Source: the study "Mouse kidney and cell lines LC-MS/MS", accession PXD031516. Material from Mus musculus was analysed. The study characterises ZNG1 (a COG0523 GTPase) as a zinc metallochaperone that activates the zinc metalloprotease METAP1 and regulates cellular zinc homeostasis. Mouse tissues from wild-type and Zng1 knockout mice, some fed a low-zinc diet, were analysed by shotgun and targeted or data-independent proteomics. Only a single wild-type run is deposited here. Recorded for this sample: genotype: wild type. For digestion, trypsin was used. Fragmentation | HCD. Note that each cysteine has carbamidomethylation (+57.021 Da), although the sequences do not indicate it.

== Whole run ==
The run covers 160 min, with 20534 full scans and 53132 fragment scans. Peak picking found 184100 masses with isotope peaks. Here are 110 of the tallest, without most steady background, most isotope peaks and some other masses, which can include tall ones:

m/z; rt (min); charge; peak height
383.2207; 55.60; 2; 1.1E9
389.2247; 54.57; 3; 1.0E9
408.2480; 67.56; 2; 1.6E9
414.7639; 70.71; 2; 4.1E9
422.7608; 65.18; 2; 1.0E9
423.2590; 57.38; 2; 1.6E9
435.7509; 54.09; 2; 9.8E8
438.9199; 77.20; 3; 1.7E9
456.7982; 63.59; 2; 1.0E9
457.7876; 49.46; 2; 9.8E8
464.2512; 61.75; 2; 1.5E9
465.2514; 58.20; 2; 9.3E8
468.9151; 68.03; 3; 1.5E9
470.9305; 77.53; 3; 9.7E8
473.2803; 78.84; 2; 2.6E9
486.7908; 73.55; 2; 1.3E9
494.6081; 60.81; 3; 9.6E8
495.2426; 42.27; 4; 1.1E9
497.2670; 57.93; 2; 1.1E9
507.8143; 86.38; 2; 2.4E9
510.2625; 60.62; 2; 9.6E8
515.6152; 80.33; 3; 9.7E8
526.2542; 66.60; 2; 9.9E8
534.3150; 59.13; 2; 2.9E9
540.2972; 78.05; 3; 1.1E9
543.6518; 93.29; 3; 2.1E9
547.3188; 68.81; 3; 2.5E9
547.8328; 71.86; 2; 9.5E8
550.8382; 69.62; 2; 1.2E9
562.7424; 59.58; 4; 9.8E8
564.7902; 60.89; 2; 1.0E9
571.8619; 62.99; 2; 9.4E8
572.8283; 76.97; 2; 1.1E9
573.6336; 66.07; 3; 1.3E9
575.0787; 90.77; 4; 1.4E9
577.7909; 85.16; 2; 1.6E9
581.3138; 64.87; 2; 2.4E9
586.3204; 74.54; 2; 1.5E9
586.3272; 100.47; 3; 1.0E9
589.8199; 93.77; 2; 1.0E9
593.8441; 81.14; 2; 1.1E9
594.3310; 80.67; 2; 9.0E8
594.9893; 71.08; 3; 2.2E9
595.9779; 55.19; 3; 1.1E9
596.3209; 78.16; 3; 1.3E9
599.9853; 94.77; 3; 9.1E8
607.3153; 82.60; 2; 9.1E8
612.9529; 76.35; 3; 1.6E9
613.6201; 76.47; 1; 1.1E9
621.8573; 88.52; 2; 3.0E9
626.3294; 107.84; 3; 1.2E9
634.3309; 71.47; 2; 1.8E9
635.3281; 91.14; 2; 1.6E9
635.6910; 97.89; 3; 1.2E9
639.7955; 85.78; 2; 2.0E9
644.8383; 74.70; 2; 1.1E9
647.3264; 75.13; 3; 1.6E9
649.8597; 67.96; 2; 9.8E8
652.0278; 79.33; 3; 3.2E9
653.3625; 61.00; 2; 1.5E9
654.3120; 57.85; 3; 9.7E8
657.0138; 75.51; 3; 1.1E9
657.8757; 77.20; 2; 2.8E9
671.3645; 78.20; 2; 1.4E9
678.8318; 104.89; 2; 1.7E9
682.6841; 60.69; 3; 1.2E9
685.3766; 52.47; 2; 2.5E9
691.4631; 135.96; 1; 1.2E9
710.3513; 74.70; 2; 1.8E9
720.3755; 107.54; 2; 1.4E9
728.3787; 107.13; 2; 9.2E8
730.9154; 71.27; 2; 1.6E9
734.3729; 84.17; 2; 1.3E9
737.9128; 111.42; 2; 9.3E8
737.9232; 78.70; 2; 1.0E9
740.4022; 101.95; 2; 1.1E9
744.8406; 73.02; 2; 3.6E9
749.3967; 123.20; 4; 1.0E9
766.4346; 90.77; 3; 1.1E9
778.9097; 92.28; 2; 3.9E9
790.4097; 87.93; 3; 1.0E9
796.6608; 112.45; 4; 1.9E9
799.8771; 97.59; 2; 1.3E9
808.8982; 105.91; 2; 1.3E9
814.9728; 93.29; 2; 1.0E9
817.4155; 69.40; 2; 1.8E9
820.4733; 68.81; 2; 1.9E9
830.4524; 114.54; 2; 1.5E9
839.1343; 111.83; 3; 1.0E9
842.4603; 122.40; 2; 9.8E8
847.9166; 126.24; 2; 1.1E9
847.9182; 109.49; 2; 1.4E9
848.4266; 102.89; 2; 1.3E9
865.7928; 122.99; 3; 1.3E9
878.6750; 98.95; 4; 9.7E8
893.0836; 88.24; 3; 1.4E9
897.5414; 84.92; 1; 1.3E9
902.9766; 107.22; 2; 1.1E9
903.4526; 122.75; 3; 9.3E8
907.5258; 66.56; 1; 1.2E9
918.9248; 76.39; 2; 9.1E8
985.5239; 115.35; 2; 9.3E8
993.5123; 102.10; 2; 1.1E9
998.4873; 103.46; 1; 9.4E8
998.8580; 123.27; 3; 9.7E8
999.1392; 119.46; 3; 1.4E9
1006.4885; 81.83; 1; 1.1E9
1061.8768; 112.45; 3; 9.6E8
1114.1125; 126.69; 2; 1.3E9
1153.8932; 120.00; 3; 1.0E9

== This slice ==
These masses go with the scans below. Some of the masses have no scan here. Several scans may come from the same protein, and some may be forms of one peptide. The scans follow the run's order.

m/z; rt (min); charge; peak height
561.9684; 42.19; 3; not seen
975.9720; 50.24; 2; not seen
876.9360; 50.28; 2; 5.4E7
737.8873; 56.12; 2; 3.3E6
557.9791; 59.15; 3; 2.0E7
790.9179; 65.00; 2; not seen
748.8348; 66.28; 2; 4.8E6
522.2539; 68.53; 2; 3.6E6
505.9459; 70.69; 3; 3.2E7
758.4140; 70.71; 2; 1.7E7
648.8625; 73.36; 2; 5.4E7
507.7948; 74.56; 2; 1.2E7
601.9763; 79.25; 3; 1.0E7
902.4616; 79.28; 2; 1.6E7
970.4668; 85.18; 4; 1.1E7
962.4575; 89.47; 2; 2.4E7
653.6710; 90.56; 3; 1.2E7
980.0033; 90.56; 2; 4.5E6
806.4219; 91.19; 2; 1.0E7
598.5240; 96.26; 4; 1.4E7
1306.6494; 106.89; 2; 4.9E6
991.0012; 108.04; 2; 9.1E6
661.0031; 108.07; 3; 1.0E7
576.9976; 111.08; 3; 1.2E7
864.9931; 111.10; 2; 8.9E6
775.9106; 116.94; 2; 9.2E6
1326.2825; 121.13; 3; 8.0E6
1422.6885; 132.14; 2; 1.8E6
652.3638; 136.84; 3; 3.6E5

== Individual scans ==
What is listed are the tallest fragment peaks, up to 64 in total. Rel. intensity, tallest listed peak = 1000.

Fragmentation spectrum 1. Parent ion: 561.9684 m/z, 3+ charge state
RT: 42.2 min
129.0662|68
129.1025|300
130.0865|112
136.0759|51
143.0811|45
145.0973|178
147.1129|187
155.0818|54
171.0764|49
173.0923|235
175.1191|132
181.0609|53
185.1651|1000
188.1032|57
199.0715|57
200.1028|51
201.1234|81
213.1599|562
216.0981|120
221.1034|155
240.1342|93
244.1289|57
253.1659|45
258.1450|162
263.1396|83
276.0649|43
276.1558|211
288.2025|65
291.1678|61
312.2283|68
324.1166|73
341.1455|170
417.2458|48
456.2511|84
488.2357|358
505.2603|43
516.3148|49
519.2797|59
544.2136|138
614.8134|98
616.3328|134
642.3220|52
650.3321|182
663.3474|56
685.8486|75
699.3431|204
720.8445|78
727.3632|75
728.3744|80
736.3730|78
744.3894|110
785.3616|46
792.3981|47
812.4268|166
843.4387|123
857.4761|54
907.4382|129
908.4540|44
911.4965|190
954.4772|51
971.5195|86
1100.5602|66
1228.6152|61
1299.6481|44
Fragment annotation: {"147.1129": "y1", "276.1558": "y2", "488.2357": "y4", "616.3328": "y5", "744.3894": "y6", "857.4761": "y7", "971.5195": "y8", "1100.5602": "y9", "1228.6152": "y11", "614.8134": "y11 2+", "1299.6481": "y12", "650.3321": "y12 2+", "685.8486": "y13 2+", "736.3730": "y14 2+", "213.1599": "b2", "129.1025": "y1-H2O", "130.0865": "y1-NH3", "258.1450": "y2-H2O", "727.3632": "y6-NH3", "185.1651": "a2", "129.0662": "int(AG)", "143.0811": "int(AA)", "145.0973": "int(TA-CO)", "155.0818": "int(TA-H2O)", "173.0923": "int(TA)", "200.1028": "int(AAG)", "201.1234": "int(VT)", "244.1289": "int(TAA)"}
Top candidate: IVTAAGAENIQKPDEK
P(correct): 0.99
Competing matches: none close

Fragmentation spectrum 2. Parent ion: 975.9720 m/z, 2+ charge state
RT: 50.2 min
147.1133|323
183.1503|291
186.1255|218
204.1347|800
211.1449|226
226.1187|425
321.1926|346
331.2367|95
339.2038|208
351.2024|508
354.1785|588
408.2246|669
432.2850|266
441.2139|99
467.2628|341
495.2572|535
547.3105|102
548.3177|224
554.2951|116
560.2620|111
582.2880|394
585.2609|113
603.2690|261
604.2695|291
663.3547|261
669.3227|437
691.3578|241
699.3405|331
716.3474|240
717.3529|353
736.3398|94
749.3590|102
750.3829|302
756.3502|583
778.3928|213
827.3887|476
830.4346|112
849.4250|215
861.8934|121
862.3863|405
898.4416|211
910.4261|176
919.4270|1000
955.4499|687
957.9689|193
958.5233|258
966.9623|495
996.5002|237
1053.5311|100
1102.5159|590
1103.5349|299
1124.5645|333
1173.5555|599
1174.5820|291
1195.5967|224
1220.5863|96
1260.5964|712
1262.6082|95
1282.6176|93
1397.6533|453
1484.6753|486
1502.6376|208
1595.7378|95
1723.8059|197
Fragment annotation: {"147.1133": "y1", "204.1347": "y2", "351.2024": "y3", "408.2246": "y4", "495.2572": "y5", "582.2880": "y6", "669.3227": "y7", "756.3502": "y8", "827.3887": "y9", "898.4416": "y10", "955.4499": "y11", "1102.5159": "y12", "1173.5555": "y13", "1260.5964": "y14", "1397.6533": "y15", "1484.6753": "y16", "919.4270": "y19 2+", "211.1449": "b2", "339.2038": "b3", "467.2628": "b4", "554.2951": "b5", "691.3578": "b6", "778.3928": "b7", "849.4250": "b8", "996.5002": "b9", "1053.5311": "b10", "1124.5645": "b11", "1195.5967": "b12", "1282.6176": "b13", "186.1255": "y2-H2O", "1595.7378": "y17-NH3", "861.8934": "y18-H2O 2+", "862.3863": "y18-NH3 2+", "910.4261": "y19-H2O 2+", "321.1926": "b3-H2O", "183.1503": "a2", "663.3547": "a6", "966.9623": "p-H2O 2+", "226.1187": "int(PQ)", "354.1785": "int(PQQ)", "441.2139": "int(PQQS)"}
Top candidate: LPQQSHSAFGAASSSSGFGK
P(correct): 0.99
Competing matches: none close

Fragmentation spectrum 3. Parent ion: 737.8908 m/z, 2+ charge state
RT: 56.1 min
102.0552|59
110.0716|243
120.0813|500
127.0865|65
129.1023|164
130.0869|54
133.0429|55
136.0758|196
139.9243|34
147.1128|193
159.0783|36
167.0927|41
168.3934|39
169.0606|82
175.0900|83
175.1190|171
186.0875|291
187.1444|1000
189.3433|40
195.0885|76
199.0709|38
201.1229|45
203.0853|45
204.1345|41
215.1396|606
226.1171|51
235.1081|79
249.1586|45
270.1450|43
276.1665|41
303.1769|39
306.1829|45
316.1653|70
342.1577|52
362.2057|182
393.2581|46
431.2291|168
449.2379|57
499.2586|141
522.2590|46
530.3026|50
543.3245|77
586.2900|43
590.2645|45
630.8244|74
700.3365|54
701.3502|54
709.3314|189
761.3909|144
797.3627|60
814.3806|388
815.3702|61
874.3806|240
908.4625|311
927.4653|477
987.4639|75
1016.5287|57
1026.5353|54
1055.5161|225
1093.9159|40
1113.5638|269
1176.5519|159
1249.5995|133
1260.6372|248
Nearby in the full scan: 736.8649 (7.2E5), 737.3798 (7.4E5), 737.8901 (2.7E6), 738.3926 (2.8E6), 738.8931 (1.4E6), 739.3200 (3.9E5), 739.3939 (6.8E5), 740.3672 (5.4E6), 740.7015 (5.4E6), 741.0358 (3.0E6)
Fragment annotation: {"147.1128": "y1", "499.2586": "y4", "586.2900": "y5", "700.3365": "y6", "814.3806": "y7", "927.4653": "y8", "1026.5353": "y9", "1260.6372": "y11", "630.8244": "y11 2+", "215.1396": "b2", "362.2057": "b3", "449.2379": "b4", "1113.5638": "b10", "129.1023": "y1-H2O", "130.0869": "y1-NH3", "342.1577": "y6-NH3 2+", "797.3627": "y7-NH3", "431.2291": "b4-H2O", "530.3026": "b5-H2O", "187.1444": "a2", "235.1081": "int(FS)", "110.0716": "imm(H)", "120.0813": "imm(F)"}
Top candidate: TLFSVINNSHNTK
P(correct): 0.99
Competing matches: none close

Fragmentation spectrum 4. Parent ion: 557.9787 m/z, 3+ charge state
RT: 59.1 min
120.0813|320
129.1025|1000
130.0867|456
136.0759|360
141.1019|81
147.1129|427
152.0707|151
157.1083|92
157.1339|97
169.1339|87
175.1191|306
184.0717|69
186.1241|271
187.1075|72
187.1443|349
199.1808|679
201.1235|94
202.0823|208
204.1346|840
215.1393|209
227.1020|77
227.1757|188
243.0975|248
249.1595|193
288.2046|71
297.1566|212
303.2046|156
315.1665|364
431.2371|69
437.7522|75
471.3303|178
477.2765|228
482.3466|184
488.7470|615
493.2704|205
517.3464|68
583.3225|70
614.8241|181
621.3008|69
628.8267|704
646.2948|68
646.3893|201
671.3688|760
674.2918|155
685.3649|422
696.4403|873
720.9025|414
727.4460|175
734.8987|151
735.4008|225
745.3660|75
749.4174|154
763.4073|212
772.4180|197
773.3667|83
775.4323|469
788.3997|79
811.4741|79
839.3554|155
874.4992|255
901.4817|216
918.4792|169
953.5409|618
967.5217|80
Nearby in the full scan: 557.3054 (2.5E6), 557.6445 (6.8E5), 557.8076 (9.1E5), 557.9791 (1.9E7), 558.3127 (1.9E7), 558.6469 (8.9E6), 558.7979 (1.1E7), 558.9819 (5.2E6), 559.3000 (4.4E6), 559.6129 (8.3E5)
Fragment annotation: {"147.1129": "y1", "204.1346": "y2", "303.2046": "y3", "431.2371": "y7 2+", "488.7470": "y8 2+", "482.3466": "b4", "696.4403": "b6", "811.4741": "b7", "628.8267": "b10 2+", "685.3649": "b11 2+", "734.8987": "b12 2+", "763.4073": "b13 2+", "129.1025": "y1-H2O", "130.0867": "y1-NH3", "186.1241": "y2-H2O", "187.1075": "y2-NH3", "749.4174": "y13-H2O 2+", "735.4008": "b12 2+ isotope"}
Top candidate: RIVLVDDRECLVGK
P(correct): 0.99
Competing matches: none close

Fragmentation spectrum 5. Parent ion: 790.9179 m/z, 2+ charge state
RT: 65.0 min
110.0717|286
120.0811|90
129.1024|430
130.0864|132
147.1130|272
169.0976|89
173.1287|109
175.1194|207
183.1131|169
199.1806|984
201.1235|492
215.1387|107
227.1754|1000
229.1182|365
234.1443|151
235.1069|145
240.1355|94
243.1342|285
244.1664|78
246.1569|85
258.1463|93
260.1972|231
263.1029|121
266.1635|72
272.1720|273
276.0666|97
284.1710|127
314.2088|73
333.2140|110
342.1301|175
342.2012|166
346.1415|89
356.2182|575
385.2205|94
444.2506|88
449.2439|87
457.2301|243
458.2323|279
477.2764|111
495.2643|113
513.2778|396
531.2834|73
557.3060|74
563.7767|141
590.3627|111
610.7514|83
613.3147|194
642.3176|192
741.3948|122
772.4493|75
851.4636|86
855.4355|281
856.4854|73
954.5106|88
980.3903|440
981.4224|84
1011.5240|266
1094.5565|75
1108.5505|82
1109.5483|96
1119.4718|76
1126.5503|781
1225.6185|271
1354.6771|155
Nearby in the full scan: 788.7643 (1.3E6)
Fragment annotation: {"147.1130": "y1", "284.1710": "y2", "385.2205": "y3", "513.2778": "y5", "642.3176": "y6", "741.3948": "y7", "855.4355": "y8", "954.5106": "y9", "1011.5240": "y10", "1126.5503": "y11", "563.7767": "y11 2+", "1225.6185": "y12", "613.3147": "y12 2+", "1354.6771": "y13", "227.1754": "b2", "356.2182": "b3", "129.1024": "y1-H2O", "130.0864": "y1-NH3", "266.1635": "y2-H2O", "495.2643": "y5-H2O", "1108.5505": "b11-NH3", "199.1806": "a2", "201.1235": "int(EV-CO)", "215.1387": "int(LE-CO)", "229.1182": "int(EV)", "243.1342": "int(LE)", "342.2012": "int(LEV)", "457.2301": "int(LEVN[+0.9840])", "110.0717": "imm(H)", "1109.5483": "b11-NH3 isotope"}
Top candidate: ILEVN[+0.9840]GVNVEGATHK
P(correct): 0.99
Competing matches: none close

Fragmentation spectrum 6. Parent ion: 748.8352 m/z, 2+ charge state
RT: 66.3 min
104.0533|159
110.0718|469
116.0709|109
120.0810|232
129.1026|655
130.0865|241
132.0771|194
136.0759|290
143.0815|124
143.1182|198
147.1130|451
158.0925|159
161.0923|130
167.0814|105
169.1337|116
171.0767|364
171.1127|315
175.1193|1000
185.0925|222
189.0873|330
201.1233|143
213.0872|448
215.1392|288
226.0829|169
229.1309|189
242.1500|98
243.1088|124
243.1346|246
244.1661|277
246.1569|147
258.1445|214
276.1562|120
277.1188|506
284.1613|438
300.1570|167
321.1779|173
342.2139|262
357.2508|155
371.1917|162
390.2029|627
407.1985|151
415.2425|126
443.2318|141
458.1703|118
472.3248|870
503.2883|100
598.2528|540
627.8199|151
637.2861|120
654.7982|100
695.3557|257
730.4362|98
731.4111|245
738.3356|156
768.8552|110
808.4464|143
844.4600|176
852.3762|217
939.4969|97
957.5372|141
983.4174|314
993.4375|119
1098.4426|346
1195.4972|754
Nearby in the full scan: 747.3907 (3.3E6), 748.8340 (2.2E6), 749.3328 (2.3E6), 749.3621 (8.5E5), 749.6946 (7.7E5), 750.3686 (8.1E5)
Fragment annotation: {"147.1130": "y1", "276.1562": "y2", "407.1985": "y3", "637.2861": "y5", "738.3356": "y6", "852.3762": "y7", "983.4174": "y8", "1098.4426": "y9", "1195.4972": "y10", "598.2528": "y10 2+", "654.7982": "y11 2+", "189.0873": "b2", "129.1026": "y1-H2O", "130.0865": "y1-NH3", "258.1445": "y2-H2O", "171.0767": "b2-H2O", "284.1613": "b3-H2O", "161.0923": "a2", "458.1703": "int(PDMN)", "104.0533": "imm(M)"}
Top candidate: STLPDMNTTEMEK
P(correct): 0.99
Competing matches: none close

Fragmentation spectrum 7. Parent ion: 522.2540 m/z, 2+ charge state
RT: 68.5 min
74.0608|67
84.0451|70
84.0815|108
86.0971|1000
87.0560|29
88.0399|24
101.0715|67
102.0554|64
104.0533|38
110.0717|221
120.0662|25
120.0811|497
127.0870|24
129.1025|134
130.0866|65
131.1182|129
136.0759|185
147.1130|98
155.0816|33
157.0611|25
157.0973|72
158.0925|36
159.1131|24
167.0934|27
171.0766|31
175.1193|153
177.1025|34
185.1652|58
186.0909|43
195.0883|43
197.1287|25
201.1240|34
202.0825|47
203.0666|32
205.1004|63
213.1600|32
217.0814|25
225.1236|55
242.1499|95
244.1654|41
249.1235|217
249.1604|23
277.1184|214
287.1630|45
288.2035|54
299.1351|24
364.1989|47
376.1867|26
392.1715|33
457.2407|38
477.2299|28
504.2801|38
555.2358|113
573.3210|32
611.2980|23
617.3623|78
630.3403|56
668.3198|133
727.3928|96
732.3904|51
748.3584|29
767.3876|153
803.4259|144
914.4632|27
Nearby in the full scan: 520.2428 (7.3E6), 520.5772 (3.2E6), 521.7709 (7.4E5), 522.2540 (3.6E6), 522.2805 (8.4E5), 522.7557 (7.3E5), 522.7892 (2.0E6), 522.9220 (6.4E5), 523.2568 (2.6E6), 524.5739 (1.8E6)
Fragment annotation: {"175.1193": "y1", "392.1715": "y3", "555.2358": "y4", "668.3198": "y5", "767.3876": "y6", "277.1184": "b2", "376.1867": "b3", "158.0925": "y1-NH3", "249.1235": "a2", "185.1652": "int(VL-CO)", "213.1600": "int(VL)", "84.0451": "imm(E-H2O)", "86.0971": "imm(L/I)", "102.0554": "imm(E)", "120.0811": "imm(F)", "136.0759": "imm(Y)"}
Top candidate: FEVLYCGR
P(correct): 0.99
Competing matches: none close
Probable co-eluting peptide: LQADLSELR/2 at m/z 522.79, with b2 242.1499, y2 288.2035, y4 504.2801, y5 617.3623, y6 732.3904, y7 803.4259

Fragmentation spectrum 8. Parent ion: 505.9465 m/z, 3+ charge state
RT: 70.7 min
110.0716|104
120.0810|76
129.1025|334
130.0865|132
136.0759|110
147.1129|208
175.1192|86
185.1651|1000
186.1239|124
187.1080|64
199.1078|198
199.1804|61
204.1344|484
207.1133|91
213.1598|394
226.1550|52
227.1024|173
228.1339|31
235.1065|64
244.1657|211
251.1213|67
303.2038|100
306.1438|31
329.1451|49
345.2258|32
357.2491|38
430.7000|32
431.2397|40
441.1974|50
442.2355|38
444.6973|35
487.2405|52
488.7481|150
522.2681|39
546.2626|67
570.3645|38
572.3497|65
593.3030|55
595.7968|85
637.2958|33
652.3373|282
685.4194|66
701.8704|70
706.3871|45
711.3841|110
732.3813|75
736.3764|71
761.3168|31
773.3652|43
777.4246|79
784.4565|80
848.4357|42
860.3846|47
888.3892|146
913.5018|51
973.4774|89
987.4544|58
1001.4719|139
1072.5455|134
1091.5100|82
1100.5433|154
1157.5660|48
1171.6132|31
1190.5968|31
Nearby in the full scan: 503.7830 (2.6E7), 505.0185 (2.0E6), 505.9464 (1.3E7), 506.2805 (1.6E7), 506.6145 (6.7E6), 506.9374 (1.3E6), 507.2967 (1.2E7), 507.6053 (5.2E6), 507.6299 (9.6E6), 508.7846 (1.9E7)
Against scan 4, the neutral mass is about 156.10 Da lighter. Shared peaks include that scan's y1, y2, y3, y7 2+ and y8 2+.
Fragment annotation: {"147.1129": "y1", "204.1344": "y2", "303.2038": "y3", "431.2397": "y7 2+", "488.7481": "y8 2+", "1091.5100": "y9", "546.2626": "y9 2+", "1190.5968": "y10", "595.7968": "y10 2+", "652.3373": "y11 2+", "701.8704": "y12 2+", "213.1598": "b2", "1100.5433": "b9", "129.1025": "y1-H2O", "130.0865": "y1-NH3", "186.1239": "y2-H2O", "187.1080": "y2-NH3", "185.1651": "a2", "1072.5455": "a9"}
Top candidate: IVLVDDRECLVGK
P(correct): 0.99
Competing matches: none close
Probable co-eluting peptide: AYALAFAER/2 at m/z 506.27, with y1 175.1192, b2 235.1065, b3 306.1438, y4 522.2681, y5 593.3030, y6 706.3871, y7 777.4246

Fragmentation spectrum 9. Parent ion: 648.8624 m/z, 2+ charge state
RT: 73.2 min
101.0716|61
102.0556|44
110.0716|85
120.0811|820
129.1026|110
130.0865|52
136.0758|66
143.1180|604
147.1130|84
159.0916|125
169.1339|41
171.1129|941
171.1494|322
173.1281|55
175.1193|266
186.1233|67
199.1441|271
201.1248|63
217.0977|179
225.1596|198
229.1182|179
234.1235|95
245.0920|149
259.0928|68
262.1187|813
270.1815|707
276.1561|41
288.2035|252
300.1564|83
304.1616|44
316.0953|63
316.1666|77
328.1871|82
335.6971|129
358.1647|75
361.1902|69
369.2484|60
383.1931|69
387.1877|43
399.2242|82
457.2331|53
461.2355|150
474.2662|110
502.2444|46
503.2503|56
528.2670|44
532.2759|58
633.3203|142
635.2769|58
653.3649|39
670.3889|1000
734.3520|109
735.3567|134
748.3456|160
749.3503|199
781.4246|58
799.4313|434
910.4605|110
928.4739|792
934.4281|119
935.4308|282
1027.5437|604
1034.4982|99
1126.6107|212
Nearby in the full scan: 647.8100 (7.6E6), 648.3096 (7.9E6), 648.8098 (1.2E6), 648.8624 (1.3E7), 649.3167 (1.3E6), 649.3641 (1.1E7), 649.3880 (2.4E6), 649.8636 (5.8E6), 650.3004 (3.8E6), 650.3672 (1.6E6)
Fragment annotation: {"175.1193": "y1", "288.2035": "y2", "474.2662": "y4", "670.3889": "y6", "335.6971": "y6 2+", "799.4313": "y7", "928.4739": "y8", "1027.5437": "y9", "1126.6107": "y10", "171.1129": "b2", "270.1815": "b3", "369.2484": "b4", "653.3649": "y6-NH3", "781.4246": "y7-H2O", "910.4605": "y8-H2O", "143.1180": "a2", "171.1494": "int(VV-CO)", "199.1441": "int(VV)", "201.1248": "int(VE-CO)", "229.1182": "int(VE)", "259.0928": "int(EE)", "300.1564": "int(GEL)", "328.1871": "int(VVE)", "383.1931": "int(EPVG)", "399.2242": "int(VGEL)", "457.2331": "int(VVEE)", "102.0556": "imm(E)"}
Top candidate: AVVVEEPVGELR
P(correct): 0.99
Competing matches: none close
Probable co-eluting peptide: FNVWDTAGQEK/2 at m/z 647.81, with y1 147.1130, b2 262.1187, y2 276.1561, b3 361.1902, y4 461.2355, y5 532.2759, y6 633.3203, y7 748.3456, y8 934.4281

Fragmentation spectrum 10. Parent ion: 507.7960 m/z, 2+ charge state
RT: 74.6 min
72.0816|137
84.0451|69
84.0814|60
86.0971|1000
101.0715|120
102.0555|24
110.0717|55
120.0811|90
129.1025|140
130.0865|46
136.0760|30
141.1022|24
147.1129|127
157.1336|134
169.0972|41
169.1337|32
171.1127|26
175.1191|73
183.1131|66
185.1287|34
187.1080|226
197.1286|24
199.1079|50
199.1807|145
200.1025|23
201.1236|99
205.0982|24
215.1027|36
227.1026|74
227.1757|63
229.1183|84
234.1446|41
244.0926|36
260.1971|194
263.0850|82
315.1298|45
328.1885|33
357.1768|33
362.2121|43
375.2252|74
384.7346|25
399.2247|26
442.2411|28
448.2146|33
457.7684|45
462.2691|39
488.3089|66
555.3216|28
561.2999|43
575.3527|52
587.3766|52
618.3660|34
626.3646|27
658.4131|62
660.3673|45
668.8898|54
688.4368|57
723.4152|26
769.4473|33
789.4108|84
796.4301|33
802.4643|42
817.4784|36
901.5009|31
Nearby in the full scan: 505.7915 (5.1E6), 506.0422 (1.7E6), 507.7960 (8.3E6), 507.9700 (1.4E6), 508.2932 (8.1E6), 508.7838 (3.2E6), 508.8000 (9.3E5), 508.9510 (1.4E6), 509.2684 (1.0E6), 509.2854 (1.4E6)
Fragment annotation: {"147.1129": "y1", "260.1971": "y2", "375.2252": "y3", "488.3089": "y4", "587.3766": "y5", "658.4131": "y6", "901.5009": "y8", "229.1183": "b2", "357.1768": "b3", "129.1025": "y1-H2O", "130.0865": "y1-NH3", "769.4473": "y7-NH3", "384.7346": "y7-H2O 2+", "201.1236": "a2", "171.1127": "int(AV)", "200.1025": "int(QA)", "244.0926": "int(DQ)", "315.1298": "int(DQA)", "328.1885": "int(VLD)", "399.2247": "int(AVLD)", "72.0816": "imm(V)", "84.0451": "imm(Q-NH3)", "84.0814": "imm(K-NH3)", "86.0971": "imm(L/I)", "101.0715": "imm(Q)"}
Top candidate: LDQAVLDLK
P(correct): 0.99
Competing matches: none close

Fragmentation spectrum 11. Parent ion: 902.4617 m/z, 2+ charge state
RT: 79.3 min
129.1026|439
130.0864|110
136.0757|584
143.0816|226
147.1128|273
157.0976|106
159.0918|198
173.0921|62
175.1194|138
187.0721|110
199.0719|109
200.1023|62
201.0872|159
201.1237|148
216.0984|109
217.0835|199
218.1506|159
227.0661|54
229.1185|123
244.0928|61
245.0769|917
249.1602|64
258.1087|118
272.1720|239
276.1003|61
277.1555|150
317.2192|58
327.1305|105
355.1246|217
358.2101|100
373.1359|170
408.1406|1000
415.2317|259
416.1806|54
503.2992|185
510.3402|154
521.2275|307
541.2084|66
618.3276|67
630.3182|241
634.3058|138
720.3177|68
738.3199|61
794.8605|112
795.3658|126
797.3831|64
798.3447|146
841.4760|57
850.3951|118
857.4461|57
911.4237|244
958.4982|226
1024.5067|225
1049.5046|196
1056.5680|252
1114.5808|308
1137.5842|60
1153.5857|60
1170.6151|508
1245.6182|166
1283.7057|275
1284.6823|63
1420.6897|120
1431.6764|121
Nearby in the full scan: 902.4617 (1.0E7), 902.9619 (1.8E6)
Fragment annotation: {"147.1128": "y1", "510.3402": "y4", "841.4760": "y7", "1056.5680": "y9", "1170.6151": "y10", "1283.7057": "y11", "245.0769": "b2", "408.1406": "b3", "521.2275": "b4", "634.3058": "b5", "129.1026": "y1-H2O", "130.0864": "y1-NH3", "1153.5857": "y10-NH3", "227.0661": "b2-H2O", "217.0835": "a2", "216.0984": "int(SQ)", "249.1602": "int(YL-CO)", "277.1555": "int(YL)", "136.0757": "imm(Y)"}
Top candidate: DEYLINSQTTEHIIK
P(correct): 0.99
Competing matches: none close

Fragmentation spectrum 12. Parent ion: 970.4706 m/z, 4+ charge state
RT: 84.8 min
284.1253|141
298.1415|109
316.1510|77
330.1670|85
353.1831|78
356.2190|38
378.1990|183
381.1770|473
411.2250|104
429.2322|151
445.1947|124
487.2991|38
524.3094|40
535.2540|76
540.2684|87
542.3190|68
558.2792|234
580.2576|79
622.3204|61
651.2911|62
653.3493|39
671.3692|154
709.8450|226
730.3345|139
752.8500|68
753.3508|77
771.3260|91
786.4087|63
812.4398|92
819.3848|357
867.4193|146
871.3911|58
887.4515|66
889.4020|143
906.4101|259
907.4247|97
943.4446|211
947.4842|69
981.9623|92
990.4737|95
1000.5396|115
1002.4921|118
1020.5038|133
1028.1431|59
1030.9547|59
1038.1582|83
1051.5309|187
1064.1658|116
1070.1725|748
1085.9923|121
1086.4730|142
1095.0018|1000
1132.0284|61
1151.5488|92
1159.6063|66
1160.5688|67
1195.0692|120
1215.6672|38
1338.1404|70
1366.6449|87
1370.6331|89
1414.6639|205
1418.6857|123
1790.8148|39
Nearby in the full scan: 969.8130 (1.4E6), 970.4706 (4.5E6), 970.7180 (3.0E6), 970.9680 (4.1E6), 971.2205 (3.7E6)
Fragment annotation: {"378.1990": "y4", "580.2576": "y6", "651.2911": "y7", "819.3848": "y9", "947.4842": "y10", "1418.6857": "y14", "709.8450": "y14 2+", "867.4193": "y17 2+", "981.9623": "y19 2+", "1095.0018": "y21 2+", "730.3345": "y21 3+", "1151.5488": "y22 2+", "1195.0692": "y23 2+", "1414.6639": "y28 2+", "943.4446": "y28 3+", "1070.1725": "y32 3+", "429.2322": "b4", "542.3190": "b5", "671.3692": "b6", "1051.5309": "b10", "1085.9923": "y21-H2O 2+", "1086.4730": "y21-NH3 2+", "411.2250": "b4-H2O", "524.3094": "b5-H2O", "653.3493": "b6-H2O", "284.1253": "int(PGE)", "298.1415": "int(LDS-H2O)", "316.1510": "int(LDS)", "330.1670": "int(SLE)", "381.1770": "int(EPPG)", "445.1947": "int(DSLE)", "535.2540": "int(PPGEPG)"}
Top candidate: LLDSLEPPGEPGPSTSIPENDTVDGREEKPAASDSSGK
P(correct): 0.90
Competing matches: none close

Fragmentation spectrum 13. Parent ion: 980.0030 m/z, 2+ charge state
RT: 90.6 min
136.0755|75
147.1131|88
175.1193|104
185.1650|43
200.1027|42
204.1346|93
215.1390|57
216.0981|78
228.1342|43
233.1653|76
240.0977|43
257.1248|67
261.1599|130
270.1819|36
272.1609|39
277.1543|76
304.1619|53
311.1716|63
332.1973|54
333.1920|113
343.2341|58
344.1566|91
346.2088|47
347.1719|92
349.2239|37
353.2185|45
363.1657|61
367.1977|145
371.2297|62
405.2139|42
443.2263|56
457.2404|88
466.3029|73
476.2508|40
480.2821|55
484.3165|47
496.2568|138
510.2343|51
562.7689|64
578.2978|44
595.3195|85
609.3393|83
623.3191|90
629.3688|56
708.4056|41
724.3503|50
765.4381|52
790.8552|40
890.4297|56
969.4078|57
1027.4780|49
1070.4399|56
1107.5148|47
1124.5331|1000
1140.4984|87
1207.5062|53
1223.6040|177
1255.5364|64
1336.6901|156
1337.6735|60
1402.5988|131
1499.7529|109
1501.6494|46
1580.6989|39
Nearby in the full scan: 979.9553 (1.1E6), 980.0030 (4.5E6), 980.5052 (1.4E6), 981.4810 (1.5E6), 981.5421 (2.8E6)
Fragment annotation: {"175.1193": "y1", "304.1619": "y2", "890.4297": "y7", "1027.4780": "y8", "1124.5331": "y9", "562.7689": "y9 2+", "1223.6040": "y10", "1336.6901": "y11", "1499.7529": "y12", "261.1599": "b2", "332.1973": "b3", "623.3191": "b5", "1107.5148": "y9-NH3", "443.2263": "b4-NH3", "233.1653": "a2", "200.1027": "int(AQ)", "228.1342": "int(NL)", "277.1543": "int(YL)", "347.1719": "int(FAQ)", "363.1657": "int(AQY)", "405.2139": "int(QYL)", "476.2508": "int(AQYL)", "510.2343": "int(FAQY)", "136.0755": "imm(Y)"}
Top candidate: IFAQYLVPHNLETEER
P(correct): 0.99
Competing matches: none close
Probable co-eluting peptide: ISQQVFDGNNMEDIYGK/2 at m/z 979.46, with y1 147.1131, y2 204.1346, y3 367.1977, b4 457.2404, y4 480.2821, y6 724.3503, y10 1140.4984, y12 1402.5988

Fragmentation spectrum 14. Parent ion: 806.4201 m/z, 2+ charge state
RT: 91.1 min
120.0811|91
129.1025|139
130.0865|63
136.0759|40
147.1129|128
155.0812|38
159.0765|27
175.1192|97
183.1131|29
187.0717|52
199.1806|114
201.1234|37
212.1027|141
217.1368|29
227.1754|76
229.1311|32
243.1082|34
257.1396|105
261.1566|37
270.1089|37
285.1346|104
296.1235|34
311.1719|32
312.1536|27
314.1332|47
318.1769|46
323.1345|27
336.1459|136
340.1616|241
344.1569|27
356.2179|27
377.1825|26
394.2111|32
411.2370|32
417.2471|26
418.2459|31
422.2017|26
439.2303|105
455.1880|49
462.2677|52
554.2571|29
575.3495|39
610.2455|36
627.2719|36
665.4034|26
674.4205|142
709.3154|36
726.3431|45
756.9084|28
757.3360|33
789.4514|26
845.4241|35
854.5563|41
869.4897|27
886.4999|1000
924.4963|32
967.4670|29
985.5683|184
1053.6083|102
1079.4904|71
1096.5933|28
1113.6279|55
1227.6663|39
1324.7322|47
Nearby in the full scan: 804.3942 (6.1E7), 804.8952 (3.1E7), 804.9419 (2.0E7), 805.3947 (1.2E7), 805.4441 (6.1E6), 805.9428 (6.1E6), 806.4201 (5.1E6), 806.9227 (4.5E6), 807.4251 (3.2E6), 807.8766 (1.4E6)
Fragment annotation: {"175.1192": "y1", "462.2677": "y4", "575.3495": "y5", "674.4205": "y6", "789.4514": "y7", "886.4999": "y8", "985.5683": "y9", "1113.6279": "y10", "1227.6663": "y11", "1324.7322": "y12", "627.2719": "b6", "726.3431": "b7", "1096.5933": "y10-NH3", "155.0812": "b2-H2O", "270.1089": "b3-H2O", "610.2455": "b6-NH3", "709.3154": "b7-NH3", "183.1131": "int(IS-H2O)", "201.1234": "int(IS)", "212.1027": "int(PN)", "243.1082": "int(NQ)", "296.1235": "int(TDP-H2O)", "312.1536": "int(VPD)", "314.1332": "int(TDP)", "340.1616": "int(PNQ)", "439.2303": "int(PNQV)", "455.1880": "int(DPNQ)"}
Top candidate: ATDPNQVPDVISSIR
P(correct): 0.99
Competing matches: none close

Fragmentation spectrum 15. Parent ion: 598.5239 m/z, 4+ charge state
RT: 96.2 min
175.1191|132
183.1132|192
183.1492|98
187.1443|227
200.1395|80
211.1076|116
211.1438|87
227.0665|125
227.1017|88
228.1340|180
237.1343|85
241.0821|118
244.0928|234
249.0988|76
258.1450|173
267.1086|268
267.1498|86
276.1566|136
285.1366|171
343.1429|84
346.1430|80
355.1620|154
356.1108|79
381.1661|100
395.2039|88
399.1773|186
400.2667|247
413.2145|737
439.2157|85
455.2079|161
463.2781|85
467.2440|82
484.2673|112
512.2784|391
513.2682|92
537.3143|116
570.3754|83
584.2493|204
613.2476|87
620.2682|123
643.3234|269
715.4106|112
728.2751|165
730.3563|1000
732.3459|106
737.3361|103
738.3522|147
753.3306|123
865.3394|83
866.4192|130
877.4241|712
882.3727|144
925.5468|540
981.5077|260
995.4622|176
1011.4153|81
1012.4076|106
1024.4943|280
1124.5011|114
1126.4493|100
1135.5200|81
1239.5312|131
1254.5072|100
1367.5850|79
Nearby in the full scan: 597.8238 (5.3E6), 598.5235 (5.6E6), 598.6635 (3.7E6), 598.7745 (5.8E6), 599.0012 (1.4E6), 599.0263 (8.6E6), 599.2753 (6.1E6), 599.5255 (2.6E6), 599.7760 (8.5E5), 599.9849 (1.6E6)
Fragment annotation: {"276.1566": "y2", "413.2145": "y3", "512.2784": "y4", "643.3234": "y5", "730.3563": "y6", "877.4241": "y7", "439.2157": "y7 2+", "1024.4943": "y8", "228.1340": "b2", "738.3522": "b6", "866.4192": "b7", "995.4622": "b8", "1124.5011": "b9", "1239.5312": "b10", "620.2682": "b10 2+", "1367.5850": "b11", "258.1450": "y2-H2O", "395.2039": "y3-H2O", "1135.5200": "y9-NH3", "211.1076": "b2-NH3", "200.1395": "a2", "227.1017": "int(PE)", "237.1343": "int(VH)", "244.0928": "int(DQ)", "249.0988": "int(HE-H2O)", "267.1086": "int(HE)", "285.1366": "int(FH)", "355.1620": "int(PEQ)", "399.1773": "int(NFH)", "455.2079": "int(SMVH)", "613.2476": "int(PEQEE)", "728.2751": "int(PEQEED)"}
Top candidate: LNFHPEQEEDQFFSMVHEK
P(correct): 0.99
Competing matches: none close

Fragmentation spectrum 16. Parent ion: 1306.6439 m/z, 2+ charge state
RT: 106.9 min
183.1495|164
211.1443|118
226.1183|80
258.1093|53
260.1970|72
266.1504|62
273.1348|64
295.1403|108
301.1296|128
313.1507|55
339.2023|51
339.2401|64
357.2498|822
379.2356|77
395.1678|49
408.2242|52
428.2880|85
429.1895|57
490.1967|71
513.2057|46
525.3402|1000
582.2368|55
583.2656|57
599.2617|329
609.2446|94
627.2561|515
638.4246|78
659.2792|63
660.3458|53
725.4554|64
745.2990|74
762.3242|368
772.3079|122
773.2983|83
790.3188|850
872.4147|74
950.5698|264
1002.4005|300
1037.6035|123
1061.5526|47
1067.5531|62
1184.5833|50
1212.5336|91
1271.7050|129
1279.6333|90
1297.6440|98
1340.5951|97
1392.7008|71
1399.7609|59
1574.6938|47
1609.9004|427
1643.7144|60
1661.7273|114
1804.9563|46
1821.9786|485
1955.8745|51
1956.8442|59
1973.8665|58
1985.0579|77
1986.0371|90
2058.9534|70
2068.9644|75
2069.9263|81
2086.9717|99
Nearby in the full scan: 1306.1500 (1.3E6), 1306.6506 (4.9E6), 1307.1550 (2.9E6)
Fragment annotation: {"260.1970": "y2", "357.2498": "y3", "428.2880": "y4", "525.3402": "y5", "638.4246": "y6", "725.4554": "y7", "950.5698": "y9", "1037.6035": "y10", "1271.7050": "y12", "1399.7609": "y13", "1609.9004": "y15", "1821.9786": "y17", "1061.5526": "y19 2+", "490.1967": "b4", "627.2561": "b5", "790.3188": "b6", "1002.4005": "b8", "1212.5336": "b10", "1340.5951": "b11", "1574.6938": "b13", "1661.7273": "b14", "1973.8665": "b17", "2086.9717": "b18", "339.2401": "y3-H2O", "1804.9563": "y17-NH3", "609.2446": "b5-H2O", "772.3079": "b6-H2O", "773.2983": "b6-NH3", "1643.7144": "b14-H2O", "1955.8745": "b17-H2O", "1956.8442": "b17-NH3", "2069.9263": "b18-NH3", "599.2617": "a5", "762.3242": "a6", "2058.9534": "a18", "1297.6440": "p-NH3 2+", "183.1495": "int(PI-CO)", "211.1443": "int(PI)", "226.1183": "int(PQ)", "258.1093": "int(EQ)", "266.1504": "int(PAP)", "273.1348": "int(HY-CO)", "295.1403": "int(SPQ-H2O)", "301.1296": "int(HY)", "313.1507": "int(SPQ)", "339.2023": "int(PIQ)", "379.2356": "int(IPAP)", "395.1678": "int(EQH)", "429.1895": "int(QHY)", "513.2057": "int(HYPD)"}
Top candidate: MTEQHYPDPIQSFSPQSIPAPLK as its M+1 isotope
P(correct): 0.99
Competing matches: none close

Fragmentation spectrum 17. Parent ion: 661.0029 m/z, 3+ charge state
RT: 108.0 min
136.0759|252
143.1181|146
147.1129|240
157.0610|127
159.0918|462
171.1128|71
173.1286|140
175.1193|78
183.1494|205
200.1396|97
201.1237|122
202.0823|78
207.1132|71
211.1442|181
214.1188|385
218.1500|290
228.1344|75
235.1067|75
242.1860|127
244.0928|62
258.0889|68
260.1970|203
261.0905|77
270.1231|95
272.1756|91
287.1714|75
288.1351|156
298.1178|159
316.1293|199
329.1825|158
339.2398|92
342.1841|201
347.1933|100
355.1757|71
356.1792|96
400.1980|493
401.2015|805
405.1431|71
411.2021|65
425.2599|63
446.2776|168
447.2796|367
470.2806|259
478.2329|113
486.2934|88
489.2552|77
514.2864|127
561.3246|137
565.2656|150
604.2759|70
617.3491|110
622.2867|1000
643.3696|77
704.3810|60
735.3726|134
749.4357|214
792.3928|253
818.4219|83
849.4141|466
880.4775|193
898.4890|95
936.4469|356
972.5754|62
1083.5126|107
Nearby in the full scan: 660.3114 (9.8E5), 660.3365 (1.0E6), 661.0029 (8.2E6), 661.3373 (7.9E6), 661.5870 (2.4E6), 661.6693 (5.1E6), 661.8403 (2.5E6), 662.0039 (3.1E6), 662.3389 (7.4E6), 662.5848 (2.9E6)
Fragment annotation: {"147.1129": "y1", "218.1500": "y2", "347.1933": "y3", "478.2329": "y4", "565.2656": "y5", "622.2867": "y6", "735.3726": "y7", "792.3928": "y8", "849.4141": "y9", "936.4469": "y10", "1083.5126": "y11", "316.1293": "b2", "898.4890": "b7", "200.1396": "y2-H2O", "201.1237": "y2-NH3", "329.1825": "y3-H2O", "604.2759": "y6-H2O", "298.1178": "b2-H2O", "411.2021": "b3-H2O", "749.4357": "b6-H2O", "880.4775": "b7-H2O", "288.1351": "a2", "143.1181": "int(GI-CO)", "171.1128": "int(GI)", "183.1494": "int(PI-CO)", "202.0823": "int(SGG)", "207.1132": "int(FS-CO)", "211.1442": "int(PI)", "228.1344": "int(GGI)", "235.1067": "int(FS)", "242.1860": "int(IK)", "261.0905": "int(ME)", "339.2398": "int(IKP)", "342.1841": "int(PIM)", "405.1431": "int(GSME)", "470.2806": "int(KPIM)", "489.2552": "int(PIMF)", "159.0918": "imm(W)"}
Top candidate: EWIKPIMFSGGIGSMEAK
P(correct): 0.99
Competing matches: none close

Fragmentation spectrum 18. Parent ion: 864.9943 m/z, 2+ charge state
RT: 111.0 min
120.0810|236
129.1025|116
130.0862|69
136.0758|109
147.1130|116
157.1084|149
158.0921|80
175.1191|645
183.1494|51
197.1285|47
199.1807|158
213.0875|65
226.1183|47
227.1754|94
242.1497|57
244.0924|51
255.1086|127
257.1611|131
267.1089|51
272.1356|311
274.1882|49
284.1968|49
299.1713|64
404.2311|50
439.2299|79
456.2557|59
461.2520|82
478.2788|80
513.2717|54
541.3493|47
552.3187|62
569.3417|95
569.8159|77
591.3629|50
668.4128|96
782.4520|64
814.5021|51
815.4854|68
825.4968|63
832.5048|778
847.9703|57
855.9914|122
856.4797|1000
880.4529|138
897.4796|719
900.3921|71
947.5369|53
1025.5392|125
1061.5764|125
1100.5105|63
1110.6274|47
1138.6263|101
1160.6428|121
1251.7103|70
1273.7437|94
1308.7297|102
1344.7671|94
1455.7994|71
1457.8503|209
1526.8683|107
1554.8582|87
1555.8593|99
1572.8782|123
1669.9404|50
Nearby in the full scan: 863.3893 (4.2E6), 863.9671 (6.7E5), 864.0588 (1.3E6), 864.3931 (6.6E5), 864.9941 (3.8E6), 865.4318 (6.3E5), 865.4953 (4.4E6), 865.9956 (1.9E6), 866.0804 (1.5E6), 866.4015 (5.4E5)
Fragment annotation: {"175.1191": "y1", "274.1882": "y2", "478.2788": "y4", "591.3629": "y5", "832.5048": "y7", "947.5369": "y8", "1061.5764": "y9", "1160.6428": "y10", "1344.7671": "y12", "1457.8503": "y13", "1572.8782": "y14", "272.1356": "b2", "456.2557": "b4", "569.3417": "b5", "668.4128": "b6", "782.4520": "b7", "897.4796": "b8", "1025.5392": "b9", "513.2717": "b9 2+", "1138.6263": "b10", "569.8159": "b10 2+", "1251.7103": "b11", "1308.7297": "b12", "1455.7994": "b13", "1554.8582": "b14", "157.1084": "y1-H2O", "158.0921": "y1-NH3", "257.1611": "y2-NH3", "404.2311": "y3-NH3", "461.2520": "y4-NH3", "815.4854": "y7-NH3", "1555.8593": "y14-NH3", "255.1086": "b2-NH3", "439.2299": "b4-NH3", "552.3187": "b5-NH3", "880.4529": "b8-NH3", "541.3493": "a5", "1110.6274": "a10", "1526.8683": "a14", "855.9914": "p-H2O 2+", "856.4797": "p-NH3 2+", "199.1807": "int(LL-CO)", "227.1754": "int(LL)", "242.1497": "int(QL)", "244.0924": "int(DQ)", "284.1968": "int(ALV)", "120.0810": "imm(F)"}
Top candidate: RDLALVNDQLLGFVR
P(correct): 0.99
Competing matches: none close

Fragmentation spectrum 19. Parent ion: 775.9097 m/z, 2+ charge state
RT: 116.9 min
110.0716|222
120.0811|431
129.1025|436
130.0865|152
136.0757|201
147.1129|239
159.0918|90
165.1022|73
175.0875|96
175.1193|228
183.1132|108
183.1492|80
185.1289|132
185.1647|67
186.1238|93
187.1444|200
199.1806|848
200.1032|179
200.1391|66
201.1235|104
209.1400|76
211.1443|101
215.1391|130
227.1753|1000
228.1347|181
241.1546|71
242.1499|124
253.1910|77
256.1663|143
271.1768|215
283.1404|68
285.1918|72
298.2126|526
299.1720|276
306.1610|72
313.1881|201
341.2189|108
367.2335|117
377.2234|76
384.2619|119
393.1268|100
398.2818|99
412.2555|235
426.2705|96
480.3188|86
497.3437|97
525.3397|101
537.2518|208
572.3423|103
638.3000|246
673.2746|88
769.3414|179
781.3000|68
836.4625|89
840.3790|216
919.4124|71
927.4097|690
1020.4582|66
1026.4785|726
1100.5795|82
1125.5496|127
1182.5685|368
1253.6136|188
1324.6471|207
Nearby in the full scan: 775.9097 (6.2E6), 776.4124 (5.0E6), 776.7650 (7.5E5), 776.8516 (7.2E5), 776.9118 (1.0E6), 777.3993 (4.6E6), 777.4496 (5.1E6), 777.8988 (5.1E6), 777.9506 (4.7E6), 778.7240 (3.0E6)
Fragment annotation: {"147.1129": "y1", "377.2234": "y3", "537.2518": "y4", "638.3000": "y5", "769.3414": "y6", "840.3790": "y7", "927.4097": "y8", "1026.4785": "y9", "1125.5496": "y10", "1182.5685": "y11", "1253.6136": "y12", "1324.6471": "y13", "227.1753": "b2", "298.2126": "b3", "426.2705": "b5", "525.3397": "b6", "129.1025": "y1-H2O", "130.0865": "y1-NH3", "199.1806": "a2", "497.3437": "a6", "185.1289": "int(LA)", "200.1032": "int(AAG)", "228.1347": "int(AGV)", "256.1663": "int(LAA)", "299.1720": "int(AAGV)", "313.1881": "int(LAAG)", "393.1268": "int(MTC)"}
Top candidate: LLAAGVVSAMTCMVK
P(correct): 0.99
Competing matches: none close

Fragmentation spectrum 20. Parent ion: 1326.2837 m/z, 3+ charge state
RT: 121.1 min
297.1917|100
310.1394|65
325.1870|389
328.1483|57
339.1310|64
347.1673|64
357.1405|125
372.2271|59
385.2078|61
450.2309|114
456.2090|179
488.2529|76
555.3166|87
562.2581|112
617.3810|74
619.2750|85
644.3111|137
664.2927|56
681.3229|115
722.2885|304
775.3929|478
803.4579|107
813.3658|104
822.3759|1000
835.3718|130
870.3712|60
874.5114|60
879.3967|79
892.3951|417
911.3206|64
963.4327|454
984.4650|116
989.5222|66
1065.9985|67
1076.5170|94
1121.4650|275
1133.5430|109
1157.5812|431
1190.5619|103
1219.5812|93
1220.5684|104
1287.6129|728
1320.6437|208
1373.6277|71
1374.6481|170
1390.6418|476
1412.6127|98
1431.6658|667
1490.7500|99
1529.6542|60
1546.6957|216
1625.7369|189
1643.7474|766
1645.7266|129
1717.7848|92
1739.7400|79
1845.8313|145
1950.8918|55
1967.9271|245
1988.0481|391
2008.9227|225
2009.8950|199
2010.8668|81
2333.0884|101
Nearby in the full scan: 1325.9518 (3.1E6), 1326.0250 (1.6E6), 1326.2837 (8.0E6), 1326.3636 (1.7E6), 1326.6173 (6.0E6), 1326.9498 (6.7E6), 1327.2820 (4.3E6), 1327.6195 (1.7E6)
Fragment annotation: {"347.1673": "y3", "562.2581": "y5", "722.2885": "y6", "835.3718": "y7", "892.3951": "y8", "963.4327": "y9", "1076.5170": "y10", "1133.5430": "y11", "1190.5619": "y12", "1287.6129": "y13", "644.3111": "y13 2+", "1374.6481": "y14", "1431.6658": "y15", "1546.6957": "y16", "1643.7474": "y17", "822.3759": "y17 2+", "879.3967": "y18 2+", "1967.9271": "y20", "984.4650": "y20 2+", "1065.9985": "y21 2+", "617.3810": "b6", "803.4579": "b7", "989.5222": "b9", "1219.5812": "b11", "1390.6418": "b13", "1717.7848": "b16", "1845.8313": "b17", "2008.9227": "b18", "2333.0884": "b21", "1529.6542": "y16-NH3", "1625.7369": "y17-H2O", "813.3658": "y17-H2O 2+", "1950.8918": "y20-NH3", "310.1394": "int(PTE-H2O)", "325.1870": "int(PLN)", "328.1483": "int(PTE)", "357.1405": "int(PN[+0.9840]GS)", "456.2090": "int(PTEQ)", "488.2529": "int(YPLN)", "619.2750": "int(PTEQY)"}
Top candidate: GLVPLHWADDDGNPTEQYPLNPN[+0.9840]GSPGGIAGICSQDGR as its M+1 isotope
P(correct): 0.90
Competing matches: none close

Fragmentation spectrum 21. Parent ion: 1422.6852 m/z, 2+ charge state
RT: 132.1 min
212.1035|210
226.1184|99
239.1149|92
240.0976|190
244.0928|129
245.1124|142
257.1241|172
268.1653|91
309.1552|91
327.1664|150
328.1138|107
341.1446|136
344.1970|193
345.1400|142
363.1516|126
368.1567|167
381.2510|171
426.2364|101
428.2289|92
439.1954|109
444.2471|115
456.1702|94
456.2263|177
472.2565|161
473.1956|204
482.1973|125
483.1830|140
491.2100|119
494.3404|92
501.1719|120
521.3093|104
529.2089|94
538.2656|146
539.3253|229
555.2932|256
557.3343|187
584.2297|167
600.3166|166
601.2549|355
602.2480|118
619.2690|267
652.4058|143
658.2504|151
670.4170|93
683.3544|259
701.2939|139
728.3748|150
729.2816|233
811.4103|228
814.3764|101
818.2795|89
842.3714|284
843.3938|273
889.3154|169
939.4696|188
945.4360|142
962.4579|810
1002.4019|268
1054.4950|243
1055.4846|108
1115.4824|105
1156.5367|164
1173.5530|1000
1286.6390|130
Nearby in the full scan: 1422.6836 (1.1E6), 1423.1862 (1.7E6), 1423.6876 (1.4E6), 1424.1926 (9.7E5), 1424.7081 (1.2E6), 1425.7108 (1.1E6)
Fragment annotation: {"363.1516": "y3", "491.2100": "y4", "619.2690": "y5", "962.4579": "y8", "1173.5530": "y10", "1286.6390": "y11", "444.2471": "b5", "557.3343": "b6", "670.4170": "b7", "345.1400": "y3-H2O", "473.1956": "y4-H2O", "601.2549": "y5-H2O", "602.2480": "y5-NH3", "945.4360": "y8-NH3", "1156.5367": "y10-NH3", "327.1664": "b4-H2O", "426.2364": "b5-H2O", "539.3253": "b6-H2O", "652.4058": "b7-H2O", "309.1552": "int(PNP)", "341.1446": "int(PQD)", "344.1970": "int(PFV)", "456.2263": "int(PNPF)", "472.2565": "int(PFVQ)", "529.2089": "int(PQDGM)", "555.2932": "int(PNPFV)", "600.3166": "int(PFVQQ)", "658.2504": "int(PQDGME)", "683.3544": "int(PNPFVQ)", "728.3748": "int(PFVQQQ)"}
Top candidate: GTSVVLICPQDGMEAIPNPFVQQQDT
P(correct): 0.90
Competing matches: none close

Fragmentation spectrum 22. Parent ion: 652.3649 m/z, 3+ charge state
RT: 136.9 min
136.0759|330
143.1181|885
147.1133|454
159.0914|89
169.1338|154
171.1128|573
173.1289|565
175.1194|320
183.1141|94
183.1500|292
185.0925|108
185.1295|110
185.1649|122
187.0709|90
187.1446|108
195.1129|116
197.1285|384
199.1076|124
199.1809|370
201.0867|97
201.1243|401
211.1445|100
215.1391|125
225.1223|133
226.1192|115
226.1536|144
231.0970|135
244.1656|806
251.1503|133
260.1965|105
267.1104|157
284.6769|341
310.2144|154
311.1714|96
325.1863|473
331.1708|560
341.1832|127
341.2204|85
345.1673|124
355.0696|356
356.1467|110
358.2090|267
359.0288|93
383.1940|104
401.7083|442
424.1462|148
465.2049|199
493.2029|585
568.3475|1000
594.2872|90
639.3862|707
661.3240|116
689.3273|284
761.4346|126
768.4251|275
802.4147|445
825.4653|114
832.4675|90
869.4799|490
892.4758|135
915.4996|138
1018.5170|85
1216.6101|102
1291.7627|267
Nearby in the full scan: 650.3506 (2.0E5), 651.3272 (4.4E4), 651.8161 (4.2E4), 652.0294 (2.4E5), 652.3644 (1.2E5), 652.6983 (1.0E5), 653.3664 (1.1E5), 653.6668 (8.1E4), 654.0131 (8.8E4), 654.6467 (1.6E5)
Fragment annotation: nothing assigned
Top candidate: none found

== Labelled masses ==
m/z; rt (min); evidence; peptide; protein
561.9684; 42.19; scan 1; IVTAAGAENIQKPDEK; Pds5a
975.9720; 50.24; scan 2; LPQQSHSAFGAASSSSGFGK; Ddx42
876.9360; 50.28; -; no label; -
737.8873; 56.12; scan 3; TLFSVINNSHNTK; Pds5a
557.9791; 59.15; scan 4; RIVLVDDRECLVGK; Pfas
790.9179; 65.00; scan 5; ILEVN[+0.9840]GVNVEGATHK; Snx27
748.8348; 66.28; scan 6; STLPDMNTTEMEK; Tbc1d4
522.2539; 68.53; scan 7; FEVLYCGR; Tbc1d4
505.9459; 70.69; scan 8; IVLVDDRECLVGK; Pfas
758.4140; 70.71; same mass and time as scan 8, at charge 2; IVLVDDRECLVGK; Pfas
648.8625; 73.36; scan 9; AVVVEEPVGELR; Pfas
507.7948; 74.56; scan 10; LDQAVLDLK; Unc45a
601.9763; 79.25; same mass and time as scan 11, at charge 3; DEYLINSQTTEHIIK; Iars2
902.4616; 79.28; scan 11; DEYLINSQTTEHIIK; Iars2
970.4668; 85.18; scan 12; LLDSLEPPGEPGPSTSIPENDTVDGREEKPAASDSSGK; Tfg
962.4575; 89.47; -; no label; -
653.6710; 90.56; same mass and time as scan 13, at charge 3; IFAQYLVPHNLETEER; Pds5a
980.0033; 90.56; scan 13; IFAQYLVPHNLETEER; Pds5a
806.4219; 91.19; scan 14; ATDPNQVPDVISSIR; Tbc1d4
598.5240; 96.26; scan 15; LNFHPEQEEDQFFSMVHEK; Tbrg4
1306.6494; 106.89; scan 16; MTEQHYPDPIQSFSPQSIPAPLK as its M+1 isotope; Pfas
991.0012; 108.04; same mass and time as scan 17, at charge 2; EWIKPIMFSGGIGSMEAK; Pfas
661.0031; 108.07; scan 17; EWIKPIMFSGGIGSMEAK; Pfas
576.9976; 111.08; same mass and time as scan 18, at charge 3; RDLALVNDQLLGFVR; Pds5a
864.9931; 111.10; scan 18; RDLALVNDQLLGFVR; Pds5a
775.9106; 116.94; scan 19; LLAAGVVSAMTCMVK; Unc45a
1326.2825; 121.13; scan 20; GLVPLHWADDDGNPTEQYPLNPN[+0.9840]GSPGGIAGICSQDGR as its M+1 isotope; Pfas
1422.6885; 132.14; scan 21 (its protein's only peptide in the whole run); GTSVVLICPQDGMEAIPNPFVQQQDT; Lsm7 (rests on one peptide)
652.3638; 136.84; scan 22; no label; -

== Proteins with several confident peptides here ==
- Scans 1, 3, 13 and 18: 4 peptides of Sister chromatid cohesion protein PDS5 homolog A (Pds5a, Q6A026). These scans cover residues 169-181, 389-403, 467-482 and 1239-1254 of its 1332 residues.
- Scans 4, 8, 9, 16, 17 and 20: 6 peptides of Phosphoribosylformylglycinamidine synthase (Pfas, Q5SUR0). These scans cover residues 149-171, 419-436, 597-610, 996-1007 and 1252-1289 of its 1337 residues.
- Scans 6, 7 and 14: 3 peptides of TBC1 domain family member 4 (Tbc1d4, Q8BYJ6). These scans cover residues 161-175, 202-209 and 1155-1167 of its 1307 residues.
- Scans 10 and 19: 2 peptides of Protein unc-45 homolog A (Unc45a, Q99KD5). These scans cover residues 108-116 and 639-653 of its 944 residues.